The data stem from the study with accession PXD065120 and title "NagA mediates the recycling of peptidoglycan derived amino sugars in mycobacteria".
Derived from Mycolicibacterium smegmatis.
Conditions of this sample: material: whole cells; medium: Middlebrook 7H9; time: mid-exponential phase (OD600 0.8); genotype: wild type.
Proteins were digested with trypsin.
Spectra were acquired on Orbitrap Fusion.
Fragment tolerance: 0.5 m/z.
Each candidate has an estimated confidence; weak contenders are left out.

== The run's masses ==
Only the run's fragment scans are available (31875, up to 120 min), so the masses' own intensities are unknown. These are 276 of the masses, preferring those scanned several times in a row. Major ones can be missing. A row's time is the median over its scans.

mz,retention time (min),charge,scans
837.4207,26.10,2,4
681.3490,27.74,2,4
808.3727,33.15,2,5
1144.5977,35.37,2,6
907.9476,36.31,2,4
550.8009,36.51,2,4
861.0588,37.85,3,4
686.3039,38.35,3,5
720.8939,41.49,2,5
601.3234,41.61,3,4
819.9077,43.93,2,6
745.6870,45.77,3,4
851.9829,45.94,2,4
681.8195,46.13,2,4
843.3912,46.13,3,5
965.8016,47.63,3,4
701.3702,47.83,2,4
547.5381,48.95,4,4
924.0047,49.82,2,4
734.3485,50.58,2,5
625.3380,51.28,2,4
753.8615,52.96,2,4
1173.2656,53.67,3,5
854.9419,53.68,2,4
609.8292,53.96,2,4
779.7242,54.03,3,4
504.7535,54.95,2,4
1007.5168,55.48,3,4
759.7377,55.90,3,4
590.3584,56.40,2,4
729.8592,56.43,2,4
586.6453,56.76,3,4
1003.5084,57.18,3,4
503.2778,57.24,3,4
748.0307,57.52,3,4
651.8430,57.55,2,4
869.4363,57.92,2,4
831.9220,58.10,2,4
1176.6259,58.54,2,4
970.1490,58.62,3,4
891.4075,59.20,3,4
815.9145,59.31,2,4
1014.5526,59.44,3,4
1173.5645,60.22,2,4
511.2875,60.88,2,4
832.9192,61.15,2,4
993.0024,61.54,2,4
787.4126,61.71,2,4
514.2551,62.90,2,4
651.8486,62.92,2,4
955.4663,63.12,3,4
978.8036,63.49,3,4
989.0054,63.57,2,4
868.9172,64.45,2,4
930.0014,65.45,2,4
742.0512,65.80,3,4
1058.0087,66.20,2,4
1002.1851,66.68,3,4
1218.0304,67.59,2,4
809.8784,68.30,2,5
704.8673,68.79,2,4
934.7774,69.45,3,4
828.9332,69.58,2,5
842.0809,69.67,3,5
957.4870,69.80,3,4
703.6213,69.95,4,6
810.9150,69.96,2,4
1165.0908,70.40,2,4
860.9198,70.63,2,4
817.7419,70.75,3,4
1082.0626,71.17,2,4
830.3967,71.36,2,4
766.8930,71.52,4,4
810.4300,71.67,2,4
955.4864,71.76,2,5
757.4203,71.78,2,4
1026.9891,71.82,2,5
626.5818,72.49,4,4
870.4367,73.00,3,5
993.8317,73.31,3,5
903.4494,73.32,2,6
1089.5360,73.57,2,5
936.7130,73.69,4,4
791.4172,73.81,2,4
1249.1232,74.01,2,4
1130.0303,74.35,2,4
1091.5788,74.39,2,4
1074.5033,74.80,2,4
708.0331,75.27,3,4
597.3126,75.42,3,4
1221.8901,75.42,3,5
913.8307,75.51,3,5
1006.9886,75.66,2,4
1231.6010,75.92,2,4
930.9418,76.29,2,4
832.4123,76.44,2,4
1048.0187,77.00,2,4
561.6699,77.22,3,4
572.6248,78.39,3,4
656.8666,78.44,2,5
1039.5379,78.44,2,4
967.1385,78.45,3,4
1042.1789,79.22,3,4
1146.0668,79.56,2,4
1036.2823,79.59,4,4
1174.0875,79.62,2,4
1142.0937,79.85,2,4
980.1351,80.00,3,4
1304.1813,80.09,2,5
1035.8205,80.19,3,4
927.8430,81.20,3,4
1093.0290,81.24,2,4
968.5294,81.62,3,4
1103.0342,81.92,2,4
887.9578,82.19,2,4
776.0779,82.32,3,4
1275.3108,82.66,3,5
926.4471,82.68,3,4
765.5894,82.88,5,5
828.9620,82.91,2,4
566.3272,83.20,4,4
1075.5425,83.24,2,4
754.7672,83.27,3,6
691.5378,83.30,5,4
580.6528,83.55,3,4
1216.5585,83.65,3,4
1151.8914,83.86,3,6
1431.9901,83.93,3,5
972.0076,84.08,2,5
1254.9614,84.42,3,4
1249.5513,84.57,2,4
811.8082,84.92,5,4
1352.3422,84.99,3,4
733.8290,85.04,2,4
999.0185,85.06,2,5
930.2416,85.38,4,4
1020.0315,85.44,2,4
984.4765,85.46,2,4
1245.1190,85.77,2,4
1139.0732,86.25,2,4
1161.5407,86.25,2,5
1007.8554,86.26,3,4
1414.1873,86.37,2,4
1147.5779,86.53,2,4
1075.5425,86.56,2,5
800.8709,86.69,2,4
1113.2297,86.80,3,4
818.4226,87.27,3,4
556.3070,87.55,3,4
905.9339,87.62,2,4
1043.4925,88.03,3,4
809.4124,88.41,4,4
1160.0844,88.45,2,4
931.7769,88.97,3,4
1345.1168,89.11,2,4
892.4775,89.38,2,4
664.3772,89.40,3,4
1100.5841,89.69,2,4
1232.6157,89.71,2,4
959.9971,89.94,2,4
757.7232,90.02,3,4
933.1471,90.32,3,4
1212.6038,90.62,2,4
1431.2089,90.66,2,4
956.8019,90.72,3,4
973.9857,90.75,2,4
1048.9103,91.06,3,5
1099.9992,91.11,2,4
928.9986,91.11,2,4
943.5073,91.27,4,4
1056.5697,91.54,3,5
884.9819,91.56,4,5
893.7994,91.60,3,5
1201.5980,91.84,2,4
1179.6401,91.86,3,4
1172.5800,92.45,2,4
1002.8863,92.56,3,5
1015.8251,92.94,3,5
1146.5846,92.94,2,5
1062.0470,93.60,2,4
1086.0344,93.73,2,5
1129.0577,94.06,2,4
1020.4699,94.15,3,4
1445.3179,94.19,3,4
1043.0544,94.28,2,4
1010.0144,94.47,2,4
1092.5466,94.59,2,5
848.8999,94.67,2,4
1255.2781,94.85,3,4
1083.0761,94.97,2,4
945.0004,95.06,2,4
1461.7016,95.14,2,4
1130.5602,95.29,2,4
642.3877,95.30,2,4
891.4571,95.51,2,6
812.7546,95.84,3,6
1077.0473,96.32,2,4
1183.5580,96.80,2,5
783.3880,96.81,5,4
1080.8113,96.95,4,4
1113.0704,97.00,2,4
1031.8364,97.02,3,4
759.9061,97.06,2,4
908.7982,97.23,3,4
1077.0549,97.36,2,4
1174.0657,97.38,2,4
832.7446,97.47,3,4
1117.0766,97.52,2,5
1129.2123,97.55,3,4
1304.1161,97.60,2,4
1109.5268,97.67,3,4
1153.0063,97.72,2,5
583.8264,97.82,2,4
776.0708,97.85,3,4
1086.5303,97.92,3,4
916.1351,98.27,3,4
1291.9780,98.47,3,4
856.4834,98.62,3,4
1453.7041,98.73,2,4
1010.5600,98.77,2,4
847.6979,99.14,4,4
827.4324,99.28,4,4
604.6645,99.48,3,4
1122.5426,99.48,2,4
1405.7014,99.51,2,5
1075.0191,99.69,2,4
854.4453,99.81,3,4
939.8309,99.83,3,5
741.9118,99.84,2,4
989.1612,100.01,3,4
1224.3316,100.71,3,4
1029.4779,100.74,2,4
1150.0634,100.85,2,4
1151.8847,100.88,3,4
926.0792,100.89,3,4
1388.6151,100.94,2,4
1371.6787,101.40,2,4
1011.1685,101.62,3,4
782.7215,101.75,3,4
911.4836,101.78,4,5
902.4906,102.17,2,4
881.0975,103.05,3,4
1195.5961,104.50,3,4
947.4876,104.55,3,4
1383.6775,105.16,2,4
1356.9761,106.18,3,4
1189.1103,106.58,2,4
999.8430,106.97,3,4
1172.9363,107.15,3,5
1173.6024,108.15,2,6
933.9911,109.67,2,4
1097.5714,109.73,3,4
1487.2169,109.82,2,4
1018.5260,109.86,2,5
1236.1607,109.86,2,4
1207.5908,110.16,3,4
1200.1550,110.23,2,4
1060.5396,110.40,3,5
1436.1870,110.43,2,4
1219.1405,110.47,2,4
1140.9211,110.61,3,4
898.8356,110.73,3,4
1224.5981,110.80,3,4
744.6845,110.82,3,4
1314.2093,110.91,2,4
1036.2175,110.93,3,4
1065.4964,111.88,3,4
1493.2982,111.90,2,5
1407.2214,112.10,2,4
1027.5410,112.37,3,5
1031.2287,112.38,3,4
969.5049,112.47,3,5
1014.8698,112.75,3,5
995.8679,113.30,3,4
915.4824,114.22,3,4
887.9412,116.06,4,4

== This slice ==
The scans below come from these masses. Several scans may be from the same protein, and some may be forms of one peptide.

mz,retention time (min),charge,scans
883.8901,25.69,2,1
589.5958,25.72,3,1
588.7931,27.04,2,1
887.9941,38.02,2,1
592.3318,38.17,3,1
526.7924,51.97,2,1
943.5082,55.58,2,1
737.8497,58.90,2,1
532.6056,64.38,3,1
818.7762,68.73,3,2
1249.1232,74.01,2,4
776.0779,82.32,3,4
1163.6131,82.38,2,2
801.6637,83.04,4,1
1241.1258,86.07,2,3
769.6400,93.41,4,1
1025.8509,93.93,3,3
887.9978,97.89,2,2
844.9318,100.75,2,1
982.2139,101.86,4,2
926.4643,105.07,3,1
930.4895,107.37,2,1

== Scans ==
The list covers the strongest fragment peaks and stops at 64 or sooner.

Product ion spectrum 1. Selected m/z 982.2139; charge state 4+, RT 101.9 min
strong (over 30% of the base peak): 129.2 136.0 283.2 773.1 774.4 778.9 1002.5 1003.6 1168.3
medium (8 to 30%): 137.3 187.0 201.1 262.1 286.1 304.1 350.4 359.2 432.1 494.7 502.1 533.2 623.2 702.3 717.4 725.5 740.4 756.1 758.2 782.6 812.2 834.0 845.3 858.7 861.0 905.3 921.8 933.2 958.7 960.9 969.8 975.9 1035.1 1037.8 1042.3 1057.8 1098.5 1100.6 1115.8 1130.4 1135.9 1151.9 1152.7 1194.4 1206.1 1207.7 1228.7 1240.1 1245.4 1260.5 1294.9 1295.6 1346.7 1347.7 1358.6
Proposed sequence: EGYKYGDATLVDHLAYDGLHDVFTDQPMGALTEQR
Confidence: 0.90
From: Probable acetyl-CoA acetyltransferase (MSMEG_4920, A0R1Y7)
Explained peaks:
| m/z | ion |
|---|---|
| 136.0 | immonium Y |
| 187.0 | b2 |
| 359.2 | y6^2+ |
| 533.2 | y4 |
| 623.2 | b5-H2O or y11^2+ |
| 717.4 | y6 |
| 725.5 | b13^2+ |
| 774.4 | y7 |
| 778.9 | b21^3+ |
| 905.3 | y8 |
| 1002.5 | y9 |
| 1003.6 | y9 isotope |
| 1098.5 | b10 |
| 1295.6 | b12-NH3 |
| 1346.7 | y12 |
| 1347.7 | y12 isotope |

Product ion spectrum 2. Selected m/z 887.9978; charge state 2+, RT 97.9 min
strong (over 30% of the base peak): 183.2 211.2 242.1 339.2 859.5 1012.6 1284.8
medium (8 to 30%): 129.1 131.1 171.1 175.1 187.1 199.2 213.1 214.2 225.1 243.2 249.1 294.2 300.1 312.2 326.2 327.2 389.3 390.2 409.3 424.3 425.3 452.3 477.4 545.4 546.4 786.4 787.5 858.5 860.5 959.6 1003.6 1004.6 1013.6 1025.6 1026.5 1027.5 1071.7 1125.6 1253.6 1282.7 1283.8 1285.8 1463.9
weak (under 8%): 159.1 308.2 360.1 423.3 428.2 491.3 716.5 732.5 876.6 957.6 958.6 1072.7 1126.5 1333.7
Proposed sequence: TPLPIQLPEPMAAQLR
Confidence: 0.99
From: DUF3710 domain-containing protein (MSMEG_2766, A0QW09)
Explained peaks:
| m/z | ion |
|---|---|
| 171.1 | a2 |
| 175.1 | y1 |
| 199.2 | b2 |
| 294.2 | b3-H2O |
| 312.2 | b3 |
| 409.3 | b4 |
| 732.5 | y13^2+ |
| 786.4 | y7 |
| 787.5 | y7 isotope |
| 1012.6 | y9 |
| 1013.6 | y9 isotope |
| 1125.6 | y10 |
| 1126.5 | y10 isotope |
| 1253.6 | y11 |
| 1463.9 | y13 |

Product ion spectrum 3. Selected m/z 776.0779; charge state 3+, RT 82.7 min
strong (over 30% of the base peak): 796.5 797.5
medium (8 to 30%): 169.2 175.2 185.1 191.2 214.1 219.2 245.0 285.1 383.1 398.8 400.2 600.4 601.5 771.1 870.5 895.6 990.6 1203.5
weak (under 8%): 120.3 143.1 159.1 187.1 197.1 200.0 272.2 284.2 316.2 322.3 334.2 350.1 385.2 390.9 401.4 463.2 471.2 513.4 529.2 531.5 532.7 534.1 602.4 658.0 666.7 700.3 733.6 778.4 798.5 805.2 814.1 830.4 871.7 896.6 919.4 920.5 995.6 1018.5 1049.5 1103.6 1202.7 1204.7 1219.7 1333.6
Proposed sequence: AAAAWKDGVFADEVVPVSIPQR
Confidence: 0.99
From: Probable acetyl-CoA acetyltransferase (MSMEG_4920, A0R1Y7)
Explained peaks:
| m/z | ion |
|---|---|
| 143.1 | b2 |
| 159.1 | immonium W |
| 175.2 | y1 |
| 214.1 | b3 |
| 285.1 | b4 |
| 383.1 | y3-NH3 |
| 398.8 | y7^2+ |
| 400.2 | y3 |
| 401.4 | y3 isotope |
| 471.2 | b5 |
| 513.4 | y4 |
| 600.4 | y5 |
| 666.7 | b13^2+ |
| 796.5 | y7 |
| 797.5 | y7 isotope |
| 870.5 | b9 |
| 871.7 | b9 isotope |
| 895.6 | y8 |
| 896.6 | y8 isotope |
| 1203.5 | b12 |
| 1204.7 | b12 isotope |

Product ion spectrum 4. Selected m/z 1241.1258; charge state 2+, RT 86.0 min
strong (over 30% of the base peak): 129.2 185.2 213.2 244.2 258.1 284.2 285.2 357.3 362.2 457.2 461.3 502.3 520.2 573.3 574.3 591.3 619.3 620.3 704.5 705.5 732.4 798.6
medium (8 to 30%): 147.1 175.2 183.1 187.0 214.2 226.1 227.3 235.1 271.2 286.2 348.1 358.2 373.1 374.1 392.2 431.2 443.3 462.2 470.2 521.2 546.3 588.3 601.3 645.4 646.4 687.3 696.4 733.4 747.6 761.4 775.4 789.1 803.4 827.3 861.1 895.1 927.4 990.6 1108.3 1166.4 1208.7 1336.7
Proposed sequence: AGEFDVIVAGGQESMSQAPHLLPK
Confidence: 0.98
From: Probable acetyl-CoA acetyltransferase (MSMEG_4920, A0R1Y7)
Explained peaks:
| m/z | ion |
|---|---|
| 129.2 | b2 |
| 147.1 | y1 |
| 226.1 | y2-H2O |
| 244.2 | y2 |
| 258.1 | b3 |
| 357.3 | y3 |
| 358.2 | y3 isotope |
| 470.2 | y4 |
| 502.3 | b5-H2O |
| 520.2 | b5 |
| 521.2 | b5 isotope |
| 591.3 | a6 |
| 601.3 | b6-H2O |
| 619.3 | b6 |
| 620.3 | b6 isotope |
| 704.5 | y6 |
| 705.5 | y6 isotope |
| 732.4 | b7 |
| 775.4 | y7 |
| 803.4 | a8 |
| 990.6 | y9 |
| 1208.7 | y11 |

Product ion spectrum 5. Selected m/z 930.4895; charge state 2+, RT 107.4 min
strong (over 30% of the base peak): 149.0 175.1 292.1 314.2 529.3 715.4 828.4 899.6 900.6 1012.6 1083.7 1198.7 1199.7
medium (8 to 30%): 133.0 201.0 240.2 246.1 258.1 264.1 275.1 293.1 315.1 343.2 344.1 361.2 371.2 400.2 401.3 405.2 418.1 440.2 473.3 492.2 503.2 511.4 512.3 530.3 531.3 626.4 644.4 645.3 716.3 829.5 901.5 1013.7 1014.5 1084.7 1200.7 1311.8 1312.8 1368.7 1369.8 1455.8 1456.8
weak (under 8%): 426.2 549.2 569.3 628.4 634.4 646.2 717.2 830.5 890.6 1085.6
Proposed sequence: MC[Carbamidomethyl]LSGIDAIALADQLIR
Confidence: 0.99
From: Probable acetyl-CoA acetyltransferase (MSMEG_4920, A0R1Y7)
Explained peaks:
| m/z | ion |
|---|---|
| 175.1 | y1 |
| 264.1 | a2 |
| 292.1 | b2 |
| 401.3 | y3 |
| 405.2 | b3 |
| 492.2 | b4 |
| 511.4 | y4-H2O |
| 512.3 | y4-NH3 |
| 529.3 | y4 |
| 530.3 | y4 isotope |
| 549.2 | b5 |
| 626.4 | y5-H2O |
| 634.4 | a6 |
| 644.4 | y5 |
| 645.3 | y5 isotope |
| 715.4 | y6 |
| 716.3 | y6 isotope |
| 828.4 | y7 |
| 829.5 | y7 isotope |
| 899.6 | y8 |
| 900.6 | y8 isotope |
| 1012.6 | y9 |
| 1013.7 | y9 isotope |
| 1083.7 | y10 |
| 1084.7 | y10 isotope |
| 1198.7 | y11 |
| 1199.7 | y11 isotope |
| 1311.8 | y12 |
| 1368.7 | y13 |
| 1369.8 | y13 isotope |
| 1455.8 | y14 |
| 1456.8 | y14 isotope |

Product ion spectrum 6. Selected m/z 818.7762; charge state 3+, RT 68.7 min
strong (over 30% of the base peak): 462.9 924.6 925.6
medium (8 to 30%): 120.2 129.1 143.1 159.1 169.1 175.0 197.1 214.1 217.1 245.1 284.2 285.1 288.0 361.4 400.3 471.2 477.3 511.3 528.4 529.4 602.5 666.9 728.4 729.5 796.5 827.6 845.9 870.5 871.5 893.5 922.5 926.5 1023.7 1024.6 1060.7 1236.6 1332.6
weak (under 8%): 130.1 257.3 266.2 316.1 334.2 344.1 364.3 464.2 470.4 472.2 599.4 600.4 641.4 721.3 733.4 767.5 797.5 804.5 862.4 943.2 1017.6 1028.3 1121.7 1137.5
Relative to scan 3, the neutral mass is about 128.09 Da heavier. Recurring here: scan 3's b2, b3, b4, b5, b9 and b13^2+. Shifted by that mass, divided by the ion's charge: scan 3's y3 to 528.4 (y4 here), y4 to 641.4 (y5 here), y5 to 728.4 (y6 here), y7 to 924.6 (y8 here), y7^2+ to 462.9 (y8^2+ here).
Proposed sequence: AAAAWKDGVFADEVVPVSIPQRK
Confidence: 0.99
From: Probable acetyl-CoA acetyltransferase (MSMEG_4920, A0R1Y7)
Explained peaks:
| m/z | ion |
|---|---|
| 120.2 | immonium F |
| 129.1 | y1-H2O |
| 143.1 | b2 |
| 159.1 | immonium W |
| 214.1 | b3 |
| 257.3 | a4 |
| 285.1 | b4 |
| 462.9 | y8^2+ |
| 471.2 | b5 |
| 511.3 | y4-NH3 |
| 528.4 | y4 |
| 529.4 | y4 isotope |
| 599.4 | b6 |
| 602.5 | b12^2+ |
| 641.4 | y5 |
| 666.9 | b13^2+ |
| 728.4 | y6 |
| 729.5 | y6 isotope |
| 827.6 | y7 |
| 870.5 | b9 |
| 924.6 | y8 |
| 925.6 | y8 isotope |
| 1017.6 | b10 |
| 1023.7 | y9 |
| 1332.6 | b13 |

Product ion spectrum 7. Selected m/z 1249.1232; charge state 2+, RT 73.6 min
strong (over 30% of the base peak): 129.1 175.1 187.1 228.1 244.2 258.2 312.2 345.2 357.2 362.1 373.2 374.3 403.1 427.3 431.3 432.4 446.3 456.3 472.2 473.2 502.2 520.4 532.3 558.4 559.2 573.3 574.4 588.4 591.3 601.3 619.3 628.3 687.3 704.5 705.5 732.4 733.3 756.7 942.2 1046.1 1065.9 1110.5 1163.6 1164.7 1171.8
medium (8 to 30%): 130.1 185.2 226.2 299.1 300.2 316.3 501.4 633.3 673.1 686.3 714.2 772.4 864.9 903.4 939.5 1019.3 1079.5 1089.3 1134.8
Against scan 4, the neutral mass is about 15.99 Da heavier. Recurring here: scan 4's b2, b3, b5, b6, b7, y2, y3 and y6.
Proposed sequence: AGEFDVIVAGGQESM[Oxidation]SQAPHLLPK
Confidence: 0.90
From: Probable acetyl-CoA acetyltransferase (MSMEG_4920, A0R1Y7)
Explained peaks:
| m/z | ion |
|---|---|
| 129.1 | b2 |
| 226.2 | y2-H2O |
| 244.2 | y2 |
| 258.2 | b3 |
| 357.2 | y3 |
| 502.2 | b5-H2O |
| 520.4 | b5 |
| 601.3 | b6-H2O |
| 619.3 | b6 |
| 704.5 | y6 |
| 705.5 | y6 isotope |
| 714.2 | b7-H2O |
| 732.4 | b7 |
| 903.4 | y8 |

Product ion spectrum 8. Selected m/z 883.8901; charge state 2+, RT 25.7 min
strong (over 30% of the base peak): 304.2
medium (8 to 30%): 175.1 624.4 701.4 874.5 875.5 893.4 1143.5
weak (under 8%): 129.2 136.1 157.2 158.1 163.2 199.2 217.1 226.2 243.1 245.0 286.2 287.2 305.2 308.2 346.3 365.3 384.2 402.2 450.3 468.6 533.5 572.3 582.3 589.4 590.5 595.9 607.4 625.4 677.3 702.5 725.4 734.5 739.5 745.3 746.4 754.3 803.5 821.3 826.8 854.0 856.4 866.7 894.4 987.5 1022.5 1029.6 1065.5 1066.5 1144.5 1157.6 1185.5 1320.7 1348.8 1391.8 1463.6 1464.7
Proposed sequence: GGQGPARPGDEYYDER
Confidence: 0.99
From: FHA domain protein (MSMEG_0035, A0QNG7)
Explained peaks:
| m/z | ion |
|---|---|
| 136.1 | immonium Y |
| 157.2 | y1-H2O |
| 158.1 | y1-NH3 |
| 175.1 | y1 |
| 226.2 | b3-NH3 |
| 243.1 | b3 |
| 286.2 | y2-H2O |
| 287.2 | y2-NH3 |
| 304.2 | y2 |
| 402.2 | y3-NH3 |
| 450.3 | b6-H2O |
| 582.3 | y4 |
| 607.4 | b7-NH3 |
| 624.4 | b7 |
| 625.4 | b7 isotope |
| 734.5 | y12^2+ |
| 745.3 | y5 |
| 746.4 | y5 isotope |
| 826.8 | y14^2+ |
| 856.4 | y6-H2O |
| 874.5 | y6 |
| 893.4 | b10 |
| 894.4 | b10 isotope |
| 1022.5 | b11 |
| 1143.5 | y9 |
| 1144.5 | y9 isotope |
| 1185.5 | b12 |
| 1463.6 | b14 |
| 1464.7 | b14 isotope |

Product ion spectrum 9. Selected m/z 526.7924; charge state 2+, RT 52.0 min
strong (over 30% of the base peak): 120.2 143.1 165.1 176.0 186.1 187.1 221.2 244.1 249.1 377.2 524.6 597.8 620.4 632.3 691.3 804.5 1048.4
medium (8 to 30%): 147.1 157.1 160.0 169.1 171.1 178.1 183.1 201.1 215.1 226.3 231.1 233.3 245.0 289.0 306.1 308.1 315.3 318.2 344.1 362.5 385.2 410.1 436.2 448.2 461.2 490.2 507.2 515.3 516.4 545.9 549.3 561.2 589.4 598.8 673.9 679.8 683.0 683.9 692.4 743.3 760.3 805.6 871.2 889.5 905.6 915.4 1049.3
Proposed sequence: FTIAAYAAPK
Confidence: 0.99
From: DUF3710 domain-containing protein (MSMEG_2766, A0QW09)
Explained peaks:
| m/z | ion |
|---|---|
| 147.1 | y1 |
| 221.2 | a2 |
| 231.1 | b2-H2O |
| 244.1 | y2 |
| 249.1 | b2 |
| 315.3 | y3 |
| 344.1 | b3-H2O |
| 549.3 | y5 |
| 620.4 | y6 |
| 691.3 | y7 |
| 692.4 | y7 isotope |
| 804.5 | y8 |
| 805.6 | y8 isotope |
| 905.6 | y9 |

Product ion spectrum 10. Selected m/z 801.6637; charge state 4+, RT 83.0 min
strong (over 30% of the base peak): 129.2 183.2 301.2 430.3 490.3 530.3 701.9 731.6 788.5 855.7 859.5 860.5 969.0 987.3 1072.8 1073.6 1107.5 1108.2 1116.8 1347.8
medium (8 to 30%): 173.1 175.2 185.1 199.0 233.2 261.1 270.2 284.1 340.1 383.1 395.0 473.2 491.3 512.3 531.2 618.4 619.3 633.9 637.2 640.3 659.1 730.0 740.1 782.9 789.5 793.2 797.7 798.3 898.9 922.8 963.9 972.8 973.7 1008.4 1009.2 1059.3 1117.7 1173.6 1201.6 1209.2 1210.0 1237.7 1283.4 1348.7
Proposed sequence: KGDPIEFAEDEGIRANTTAESLAGLKPAFR
Confidence: 0.99
From: Probable acetyl-CoA acetyltransferase (MSMEG_4920, A0R1Y7)
Explained peaks:
| m/z | ion |
|---|---|
| 175.2 | y1 |
| 284.1 | b3-NH3 |
| 301.2 | b3 |
| 395.0 | y7^2+ |
| 473.2 | y4-NH3 |
| 490.3 | y4 |
| 491.3 | y4 isotope |
| 530.3 | y10^2+ |
| 618.4 | y5 |
| 640.3 | b6 |
| 731.6 | y6 |
| 740.1 | y21^3+ |
| 788.5 | y7 |
| 789.5 | y7 isotope |
| 855.7 | y24^3+ |
| 859.5 | y8 |
| 860.5 | y8 isotope |
| 922.8 | b17^2+ |
| 987.3 | y19^2+ |
| 1008.4 | b19^2+ |
| 1072.8 | b20^2+ |
| 1116.8 | b21^2+ |

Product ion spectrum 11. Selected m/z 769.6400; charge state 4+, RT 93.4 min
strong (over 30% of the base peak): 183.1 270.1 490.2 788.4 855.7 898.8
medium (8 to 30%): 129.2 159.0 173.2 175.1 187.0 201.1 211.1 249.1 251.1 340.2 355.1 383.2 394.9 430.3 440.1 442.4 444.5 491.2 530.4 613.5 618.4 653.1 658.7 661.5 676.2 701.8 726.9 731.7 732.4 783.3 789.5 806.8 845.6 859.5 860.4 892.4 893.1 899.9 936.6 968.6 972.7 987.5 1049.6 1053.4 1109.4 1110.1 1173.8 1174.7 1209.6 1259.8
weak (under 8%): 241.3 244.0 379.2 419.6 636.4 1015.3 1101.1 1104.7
Compared with scan 10, this peptide measures about 128.09 Da lighter. Recurring here: that scan's y4, y5, y7, y7^2+, y8, y10^2+, y19^2+ and y24^3+. Shifted by that mass: scan 10's b3 to 173.2 (b2 here).
Proposed sequence: GDPIEFAEDEGIRANTTAESLAGLKPAFR
Confidence: 0.99
From: Probable acetyl-CoA acetyltransferase (MSMEG_4920, A0R1Y7)
Explained peaks:
| m/z | ion |
|---|---|
| 173.2 | b2 |
| 175.1 | y1 |
| 270.1 | b3 |
| 355.1 | a4 |
| 383.2 | b4 |
| 394.9 | y7^2+ |
| 430.3 | y8^2+ or b8^2+ |
| 490.2 | y4 |
| 491.2 | y4 isotope |
| 530.4 | y10^2+ |
| 618.4 | y5 |
| 731.7 | y14^2+ |
| 788.4 | y7 |
| 789.5 | y7 isotope |
| 855.7 | y24^3+ |
| 859.5 | y8 |
| 860.4 | y8 isotope |
| 898.8 | y25^3+ |
| 987.5 | y19^2+ |
| 1109.4 | y21^2+ or b21^2+ |
| 1173.8 | y22^2+ |
| 1209.6 | y23^2+ |
| 1259.8 | y12 |

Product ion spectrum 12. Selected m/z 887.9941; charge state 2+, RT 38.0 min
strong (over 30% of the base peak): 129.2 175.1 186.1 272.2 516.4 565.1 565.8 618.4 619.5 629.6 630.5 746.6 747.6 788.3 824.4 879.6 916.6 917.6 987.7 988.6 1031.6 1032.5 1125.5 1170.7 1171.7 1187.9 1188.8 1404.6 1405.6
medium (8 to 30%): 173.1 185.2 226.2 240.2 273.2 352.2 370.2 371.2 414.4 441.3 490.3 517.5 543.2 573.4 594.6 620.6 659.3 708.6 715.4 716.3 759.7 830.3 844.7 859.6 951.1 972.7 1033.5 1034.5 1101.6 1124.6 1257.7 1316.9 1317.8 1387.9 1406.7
Proposed sequence: ANTTAESLAGLKPAFRK
Confidence: 0.99
From: Probable acetyl-CoA acetyltransferase (MSMEG_4920, A0R1Y7)
Explained peaks:
| m/z | ion |
|---|---|
| 129.2 | y1-H2O |
| 186.1 | b2 |
| 370.2 | b4-H2O |
| 441.3 | b5-H2O |
| 594.6 | y11^2+ |
| 618.4 | y5 |
| 659.3 | y12^2+ |
| 746.6 | y6 |
| 747.6 | y6 isotope |
| 788.3 | b8 |
| 859.6 | y7 |
| 916.6 | y8 |
| 987.7 | y9 |
| 988.6 | y9 isotope |
| 1187.9 | y11 |
| 1316.9 | y12 |
| 1387.9 | y13 |

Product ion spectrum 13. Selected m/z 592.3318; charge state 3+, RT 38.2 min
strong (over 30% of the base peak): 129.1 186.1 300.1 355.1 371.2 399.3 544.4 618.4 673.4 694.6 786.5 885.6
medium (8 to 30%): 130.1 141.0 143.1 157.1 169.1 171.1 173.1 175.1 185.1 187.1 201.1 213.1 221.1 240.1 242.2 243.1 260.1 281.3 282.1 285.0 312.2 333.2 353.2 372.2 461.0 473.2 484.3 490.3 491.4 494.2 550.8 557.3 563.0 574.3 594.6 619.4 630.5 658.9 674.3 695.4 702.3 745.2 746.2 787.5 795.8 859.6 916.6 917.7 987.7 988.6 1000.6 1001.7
The same neutral mass as scan 12, at another charge and at about the same time. Recurring here: scan 12's b2, y5, y8, y9, y11^2+ and y12^2+.
Proposed sequence: ANTTAESLAGLKPAFRK
Confidence: 0.99
From: Probable acetyl-CoA acetyltransferase (MSMEG_4920, A0R1Y7)
Explained peaks:
| m/z | ion |
|---|---|
| 129.1 | y1-H2O |
| 169.1 | b2-NH3 |
| 186.1 | b2 |
| 371.2 | b4-NH3 |
| 372.2 | b4-NH3 isotope |
| 494.2 | y9^2+ |
| 550.8 | y10^2+ |
| 594.6 | y11^2+ |
| 618.4 | y5 |
| 619.4 | y5 isotope |
| 658.9 | y12^2+ |
| 694.6 | y13^2+ |
| 745.2 | y14^2+ |
| 795.8 | y15^2+ |
| 859.6 | y7 or b9 |
| 916.6 | y8 |
| 987.7 | y9 |
| 988.6 | y9 isotope |

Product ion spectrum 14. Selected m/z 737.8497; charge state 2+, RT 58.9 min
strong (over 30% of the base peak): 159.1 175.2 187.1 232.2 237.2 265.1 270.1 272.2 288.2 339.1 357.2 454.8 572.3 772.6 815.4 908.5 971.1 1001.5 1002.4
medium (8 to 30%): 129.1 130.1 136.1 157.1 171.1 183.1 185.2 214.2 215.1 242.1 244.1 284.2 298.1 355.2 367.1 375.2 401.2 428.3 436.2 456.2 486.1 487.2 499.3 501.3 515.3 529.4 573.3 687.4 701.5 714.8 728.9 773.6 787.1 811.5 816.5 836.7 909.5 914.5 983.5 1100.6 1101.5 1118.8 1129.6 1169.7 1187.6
Proposed sequence: DATSVSVQDGPWGR
Confidence: 0.99
From: DUF3710 domain-containing protein (MSMEG_2766, A0QW09)
Explained peaks:
| m/z | ion |
|---|---|
| 157.1 | y1-H2O |
| 175.2 | y1 |
| 187.1 | b2 |
| 214.2 | y2-H2O |
| 215.1 | y2-NH3 |
| 232.2 | y2 |
| 270.1 | b3-H2O |
| 288.2 | b3 |
| 357.2 | b4-H2O |
| 375.2 | b4 |
| 401.2 | y3-NH3 |
| 456.2 | b5-H2O |
| 501.3 | y9^2+ |
| 515.3 | y4 |
| 572.3 | y5 |
| 573.3 | y5 isotope |
| 687.4 | y6 |
| 728.9 | p-H2O^2+ |
| 815.4 | y7 |
| 816.5 | y7 isotope |
| 914.5 | y8 |
| 983.5 | y9-H2O |
| 1001.5 | y9 |
| 1002.4 | y9 isotope |
| 1100.6 | y10 |
| 1101.5 | y10 isotope |
| 1187.6 | y11 |

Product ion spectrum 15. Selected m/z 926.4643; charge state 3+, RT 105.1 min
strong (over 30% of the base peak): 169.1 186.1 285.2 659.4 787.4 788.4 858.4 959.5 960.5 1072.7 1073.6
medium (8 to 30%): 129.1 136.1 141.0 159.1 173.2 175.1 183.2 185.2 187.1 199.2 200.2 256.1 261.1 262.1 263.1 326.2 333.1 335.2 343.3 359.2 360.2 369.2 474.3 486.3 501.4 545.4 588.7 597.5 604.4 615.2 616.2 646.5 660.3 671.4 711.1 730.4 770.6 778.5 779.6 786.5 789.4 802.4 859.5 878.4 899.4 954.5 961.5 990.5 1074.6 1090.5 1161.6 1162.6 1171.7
Proposed sequence: ANVPASMVEYVIM[Oxidation]GQVLTAGAGQMPAR
Confidence: 0.98
From: Probable acetyl-CoA acetyltransferase (MSMEG_4920, A0R1Y7)
Explained peaks:
| m/z | ion |
|---|---|
| 136.1 | immonium Y |
| 169.1 | b2-NH3 |
| 175.1 | y1 |
| 186.1 | b2 |
| 285.2 | b3 |
| 326.2 | y3-NH3 |
| 343.3 | y3 |
| 474.3 | y4 |
| 659.4 | y6 |
| 660.3 | y6 isotope |
| 671.4 | b7 |
| 730.4 | y7 |
| 787.4 | y8 |
| 788.4 | y8 isotope |
| 858.4 | y9 |
| 859.5 | y9 isotope |
| 899.4 | b9 |
| 959.5 | y10 |
| 1072.7 | y11 |
| 1161.6 | b11 |
| 1162.6 | b11 isotope |
| 1171.7 | y12 |

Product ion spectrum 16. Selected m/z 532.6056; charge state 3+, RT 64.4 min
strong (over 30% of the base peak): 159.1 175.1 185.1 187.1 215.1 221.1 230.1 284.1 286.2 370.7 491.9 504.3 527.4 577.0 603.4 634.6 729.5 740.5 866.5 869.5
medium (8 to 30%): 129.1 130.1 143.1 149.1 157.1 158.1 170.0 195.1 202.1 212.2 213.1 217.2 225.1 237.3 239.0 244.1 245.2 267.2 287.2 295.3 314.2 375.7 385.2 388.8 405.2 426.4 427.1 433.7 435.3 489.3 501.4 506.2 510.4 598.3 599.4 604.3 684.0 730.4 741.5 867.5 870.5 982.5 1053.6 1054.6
Proposed sequence: DNVDVAIEHVVTER
Confidence: 0.99
From: D-threitol-binding protein (thpA, A0QYB5) (or a close relative)
Explained peaks:
| m/z | ion |
|---|---|
| 157.1 | y1-H2O |
| 175.1 | y1 |
| 202.1 | a2 |
| 212.2 | b2-H2O |
| 213.1 | b2-NH3 |
| 230.1 | b2 |
| 370.7 | y6^2+ |
| 385.2 | y10^3+ |
| 405.2 | y3 |
| 427.1 | b4-NH3 |
| 435.3 | y7^2+ |
| 491.9 | y8^2+ |
| 504.3 | y4 |
| 527.4 | y9^2+ |
| 577.0 | y10^2+ |
| 603.4 | y5 |
| 604.3 | y5 isotope |
| 634.6 | y11^2+ |
| 684.0 | y12^2+ |
| 740.5 | y6 |
| 741.5 | y6 isotope |
| 869.5 | y7 |
| 870.5 | y7 isotope |
| 982.5 | y8 |
| 1053.6 | y9 |
| 1054.6 | y9 isotope |

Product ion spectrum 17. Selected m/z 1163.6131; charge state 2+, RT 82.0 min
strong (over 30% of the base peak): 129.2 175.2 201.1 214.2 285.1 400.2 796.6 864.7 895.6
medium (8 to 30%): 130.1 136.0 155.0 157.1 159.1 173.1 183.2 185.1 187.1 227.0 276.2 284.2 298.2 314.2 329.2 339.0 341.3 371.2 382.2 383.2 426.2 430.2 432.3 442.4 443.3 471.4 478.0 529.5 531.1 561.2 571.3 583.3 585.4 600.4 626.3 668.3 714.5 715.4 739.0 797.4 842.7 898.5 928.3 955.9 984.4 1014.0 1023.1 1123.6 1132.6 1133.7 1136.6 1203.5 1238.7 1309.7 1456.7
Same neutral mass as scan 3, at another charge. Shared peaks include that scan's b4, b5, b12, y1, y3, y5, y7 and y8.
Proposed sequence: AAAAWKDGVFADEVVPVSIPQR
Confidence: 0.99
From: Probable acetyl-CoA acetyltransferase (MSMEG_4920, A0R1Y7)
Explained peaks:
| m/z | ion |
|---|---|
| 157.1 | y1-H2O |
| 159.1 | immonium W |
| 175.2 | y1 |
| 214.2 | b3 |
| 285.1 | b4 |
| 382.2 | y3-H2O |
| 383.2 | y3-NH3 |
| 400.2 | y3 |
| 443.3 | a5 |
| 471.4 | b5 |
| 571.3 | a6 |
| 583.3 | y5-NH3 |
| 600.4 | y5 |
| 714.5 | b7 |
| 796.6 | y7 |
| 797.4 | y7 isotope |
| 864.7 | y16^2+ |
| 895.6 | y8 |
| 1123.6 | y10 |
| 1203.5 | b12 |
| 1238.7 | y11 |
| 1309.7 | y12 |
| 1456.7 | y13 |

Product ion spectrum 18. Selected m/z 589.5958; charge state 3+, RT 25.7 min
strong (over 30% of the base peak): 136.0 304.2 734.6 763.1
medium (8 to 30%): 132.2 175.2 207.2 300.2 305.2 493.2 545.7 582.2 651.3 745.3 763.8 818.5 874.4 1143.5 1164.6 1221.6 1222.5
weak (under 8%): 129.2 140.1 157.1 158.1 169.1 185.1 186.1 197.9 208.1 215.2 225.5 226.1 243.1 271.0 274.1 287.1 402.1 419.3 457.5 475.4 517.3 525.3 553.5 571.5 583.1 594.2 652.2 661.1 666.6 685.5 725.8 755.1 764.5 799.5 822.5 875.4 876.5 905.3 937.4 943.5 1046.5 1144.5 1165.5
Same neutral mass as scan 8, at another charge and at about the same time. The peaks in common include scan 8's b3, y1, y2, y4, y5, y6, y9 and y12^2+.
Proposed sequence: GGQGPARPGDEYYDER
Confidence: 0.99
From: FHA domain protein (MSMEG_0035, A0QNG7)
Explained peaks:
| m/z | ion |
|---|---|
| 136.0 | immonium Y |
| 157.1 | y1-H2O |
| 175.2 | y1 |
| 215.2 | a3 |
| 226.1 | b3-NH3 |
| 243.1 | b3 |
| 287.1 | y2-NH3 |
| 300.2 | b4 |
| 304.2 | y2 |
| 419.3 | y3 |
| 582.2 | y4 |
| 583.1 | y4 isotope |
| 734.6 | y12^2+ |
| 745.3 | y5 |
| 763.1 | y13^2+ |
| 874.4 | y6 |
| 875.4 | y6 isotope |
| 1046.5 | y8 |
| 1143.5 | y9 |
| 1144.5 | y9 isotope |

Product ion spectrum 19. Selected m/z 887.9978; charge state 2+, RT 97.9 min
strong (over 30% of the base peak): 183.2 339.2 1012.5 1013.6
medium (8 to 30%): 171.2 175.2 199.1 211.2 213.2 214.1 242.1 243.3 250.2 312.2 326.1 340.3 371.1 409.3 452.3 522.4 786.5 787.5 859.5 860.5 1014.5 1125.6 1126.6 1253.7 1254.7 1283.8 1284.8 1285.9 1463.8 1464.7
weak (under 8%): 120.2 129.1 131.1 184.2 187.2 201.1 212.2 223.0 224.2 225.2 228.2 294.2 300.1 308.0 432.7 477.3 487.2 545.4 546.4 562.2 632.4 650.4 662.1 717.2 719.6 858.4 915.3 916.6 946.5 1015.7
The same precursor as scan 2 and at about the same time. Recurring here: that scan's b3, b4, y1, y7, y9, y10, y11 and y13.
Proposed sequence: TPLPIQLPEPMAAQLR
Confidence: 0.99
From: DUF3710 domain-containing protein (MSMEG_2766, A0QW09)
Explained peaks:
| m/z | ion |
|---|---|
| 171.2 | a2 |
| 175.2 | y1 |
| 199.1 | b2 |
| 294.2 | b3-H2O |
| 312.2 | b3 |
| 409.3 | b4 |
| 487.2 | y4 |
| 522.4 | b5 |
| 632.4 | b6-H2O |
| 650.4 | b6 |
| 786.5 | y7 |
| 787.5 | y7 isotope |
| 860.5 | b8 |
| 915.3 | y8 |
| 1012.5 | y9 |
| 1013.6 | y9 isotope |
| 1125.6 | y10 |
| 1253.7 | y11 |
| 1254.7 | y11 isotope |
| 1463.8 | y13 |
| 1464.7 | y13 isotope |

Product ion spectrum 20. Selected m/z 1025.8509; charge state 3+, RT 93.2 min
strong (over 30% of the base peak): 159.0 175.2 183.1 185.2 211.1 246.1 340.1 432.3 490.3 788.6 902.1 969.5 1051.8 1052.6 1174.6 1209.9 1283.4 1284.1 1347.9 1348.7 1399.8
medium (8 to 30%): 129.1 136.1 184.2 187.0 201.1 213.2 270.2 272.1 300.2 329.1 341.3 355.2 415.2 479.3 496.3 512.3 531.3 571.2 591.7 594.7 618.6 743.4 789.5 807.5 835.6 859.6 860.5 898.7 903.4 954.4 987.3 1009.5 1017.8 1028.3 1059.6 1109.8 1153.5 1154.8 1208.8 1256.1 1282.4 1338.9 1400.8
The same neutral mass as scan 11, in a different charge state and at about the same time. The peaks in common include that scan's b3, y1, y4, y7, y8, y19^2+ and y25^3+.
Proposed sequence: GDPIEFAEDEGIRANTTAESLAGLKPAFR
Confidence: 0.99
From: Probable acetyl-CoA acetyltransferase (MSMEG_4920, A0R1Y7)
Explained peaks:
| m/z | ion |
|---|---|
| 175.2 | y1 |
| 270.2 | b3 |
| 355.2 | a4 |
| 490.3 | y4 |
| 512.3 | b5 |
| 788.6 | y7 |
| 789.5 | y7 isotope |
| 859.6 | y8 |
| 898.7 | y25^3+ |
| 902.1 | y17^2+ |
| 987.3 | y19^2+ |
| 1051.8 | y20^2+ |
| 1059.6 | y10 |

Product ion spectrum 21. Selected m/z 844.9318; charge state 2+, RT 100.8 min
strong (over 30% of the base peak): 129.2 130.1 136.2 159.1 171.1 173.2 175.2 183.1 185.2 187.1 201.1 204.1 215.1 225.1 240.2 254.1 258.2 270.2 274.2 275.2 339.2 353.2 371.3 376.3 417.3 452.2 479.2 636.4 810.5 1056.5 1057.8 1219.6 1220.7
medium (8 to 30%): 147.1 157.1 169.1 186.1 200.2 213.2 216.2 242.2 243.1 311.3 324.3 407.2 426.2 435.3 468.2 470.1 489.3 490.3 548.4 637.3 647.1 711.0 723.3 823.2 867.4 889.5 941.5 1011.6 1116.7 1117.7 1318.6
Proposed sequence: IGVTVYDMSSFITAGK
Confidence: 0.99
From: D-threitol-binding protein (thpA, A0QYB5)
Explained peaks:
| m/z | ion |
|---|---|
| 136.2 | immonium Y |
| 147.1 | y1 |
| 171.1 | b2 |
| 204.1 | y2 |
| 242.2 | a3 |
| 270.2 | b3 |
| 353.2 | b4-H2O |
| 371.3 | b4 |
| 376.3 | y4 |
| 452.2 | b5-H2O |
| 489.3 | y5 |
| 636.4 | y6 |
| 723.3 | y7 |
| 810.5 | y8 |
| 941.5 | y9 |
| 1056.5 | y10 |
| 1219.6 | y11 |
| 1220.7 | y11 isotope |
| 1318.6 | y12 |

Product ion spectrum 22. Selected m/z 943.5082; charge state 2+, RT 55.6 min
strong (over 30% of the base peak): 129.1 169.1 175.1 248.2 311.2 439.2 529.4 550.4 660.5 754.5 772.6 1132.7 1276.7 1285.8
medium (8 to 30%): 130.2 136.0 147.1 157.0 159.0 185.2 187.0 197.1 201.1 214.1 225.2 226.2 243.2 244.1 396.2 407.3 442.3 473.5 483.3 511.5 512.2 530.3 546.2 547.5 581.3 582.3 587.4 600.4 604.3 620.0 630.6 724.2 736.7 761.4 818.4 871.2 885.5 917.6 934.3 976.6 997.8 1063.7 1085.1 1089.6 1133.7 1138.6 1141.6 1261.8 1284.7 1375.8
Proposed sequence: GEPVNKEPVYIMPAITK
Confidence: 0.90
From: D-threitol-binding protein (thpA, A0QYB5)
Explained peaks:
| m/z | ion |
|---|---|
| 129.1 | y1-H2O |
| 147.1 | y1 |
| 169.1 | b2-H2O |
| 187.0 | b2 |
| 248.2 | y2 |
| 529.4 | y5 |
| 530.3 | y5 isotope |
| 660.5 | y6 |
| 754.5 | b7 |
| 1132.7 | y10 |
| 1133.7 | y10 isotope |
| 1261.8 | y11 |

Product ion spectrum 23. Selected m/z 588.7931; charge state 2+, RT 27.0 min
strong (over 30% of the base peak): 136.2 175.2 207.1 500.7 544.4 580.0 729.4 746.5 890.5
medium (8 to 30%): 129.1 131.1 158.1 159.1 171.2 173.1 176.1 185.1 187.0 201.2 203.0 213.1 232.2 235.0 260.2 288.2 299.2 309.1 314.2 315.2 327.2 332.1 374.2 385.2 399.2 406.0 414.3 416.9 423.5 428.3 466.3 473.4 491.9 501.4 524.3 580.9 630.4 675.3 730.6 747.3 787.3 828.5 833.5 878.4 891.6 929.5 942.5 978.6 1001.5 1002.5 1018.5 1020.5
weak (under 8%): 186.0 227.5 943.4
Proposed sequence: SAQGSAMQQLR
Confidence: 0.99
From: DUF3710 domain-containing protein (MSMEG_2766, A0QW09)
Explained peaks:
| m/z | ion |
|---|---|
| 131.1 | a2 |
| 158.1 | y1-NH3 |
| 159.1 | b2 |
| 175.2 | y1 |
| 288.2 | y2 |
| 327.2 | b4-NH3 |
| 399.2 | y3-NH3 |
| 544.4 | y4 |
| 580.0 | p-H2O^2+ |
| 675.3 | y5 |
| 729.4 | y6-NH3 |
| 730.6 | y6-NH3 isotope |
| 746.5 | y6 |
| 747.3 | y6 isotope |
| 833.5 | y7 |
| 890.5 | y8 |
| 891.6 | y8 isotope |
| 1001.5 | y9-NH3 |
| 1018.5 | y9 |

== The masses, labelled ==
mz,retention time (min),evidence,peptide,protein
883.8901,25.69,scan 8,GGQGPARPGDEYYDER,FHA domain protein (A0QNG7)
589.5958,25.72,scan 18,GGQGPARPGDEYYDER,FHA domain protein (A0QNG7)
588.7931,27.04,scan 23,SAQGSAMQQLR,DUF3710 domain-containing protein (A0QW09)
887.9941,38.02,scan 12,ANTTAESLAGLKPAFRK,MSMEG_4920
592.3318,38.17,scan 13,ANTTAESLAGLKPAFRK,MSMEG_4920
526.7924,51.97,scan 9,FTIAAYAAPK,DUF3710 domain-containing protein (A0QW09)
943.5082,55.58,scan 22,GEPVNKEPVYIMPAITK,thpA
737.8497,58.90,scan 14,DATSVSVQDGPWGR,DUF3710 domain-containing protein (A0QW09)
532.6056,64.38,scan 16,DNVDVAIEHVVTER,thpA (or a close relative)
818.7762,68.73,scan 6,AAAAWKDGVFADEVVPVSIPQRK,MSMEG_4920
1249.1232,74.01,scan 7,AGEFDVIVAGGQESM[Oxidation]SQAPHLLPK,MSMEG_4920
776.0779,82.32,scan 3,AAAAWKDGVFADEVVPVSIPQR,MSMEG_4920
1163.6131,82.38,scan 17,AAAAWKDGVFADEVVPVSIPQR,MSMEG_4920
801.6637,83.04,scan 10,KGDPIEFAEDEGIRANTTAESLAGLKPAFR,MSMEG_4920
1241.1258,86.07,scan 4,AGEFDVIVAGGQESMSQAPHLLPK,MSMEG_4920
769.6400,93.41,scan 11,GDPIEFAEDEGIRANTTAESLAGLKPAFR,MSMEG_4920
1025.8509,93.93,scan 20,GDPIEFAEDEGIRANTTAESLAGLKPAFR,MSMEG_4920
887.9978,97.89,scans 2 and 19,TPLPIQLPEPMAAQLR,DUF3710 domain-containing protein (A0QW09)
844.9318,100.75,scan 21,IGVTVYDMSSFITAGK,thpA
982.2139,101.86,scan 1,EGYKYGDATLVDHLAYDGLHDVFTDQPMGALTEQR,MSMEG_4920
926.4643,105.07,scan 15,ANVPASMVEYVIM[Oxidation]GQVLTAGAGQMPAR,MSMEG_4920
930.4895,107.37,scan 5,MC[Carbamidomethyl]LSGIDAIALADQLIR,MSMEG_4920

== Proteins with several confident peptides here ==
- Scans 1, 3, 4, 5, 6, 7, 10, 11, 12, 13, 15, 17 and 20: 9 peptides of Probable acetyl-CoA acetyltransferase (MSMEG_4920, A0R1Y7). These scans cover residues 37-63, 83-123, 126-160 and 182-234 of its 388 residues.
- Scans 2, 9, 14, 19 and 23: 4 peptides of DUF3710 domain-containing protein (MSMEG_2766, A0QW09). These scans cover residues 96-105, 124-137, 198-213 and 249-259 of its 264 residues.
- Scans 16, 21 and 22: 3 peptides of D-threitol-binding protein (thpA, A0QYB5). These scans cover residues 37-52 and 288-318 of its 349 residues. 1 of the peptides could also come from a close relative.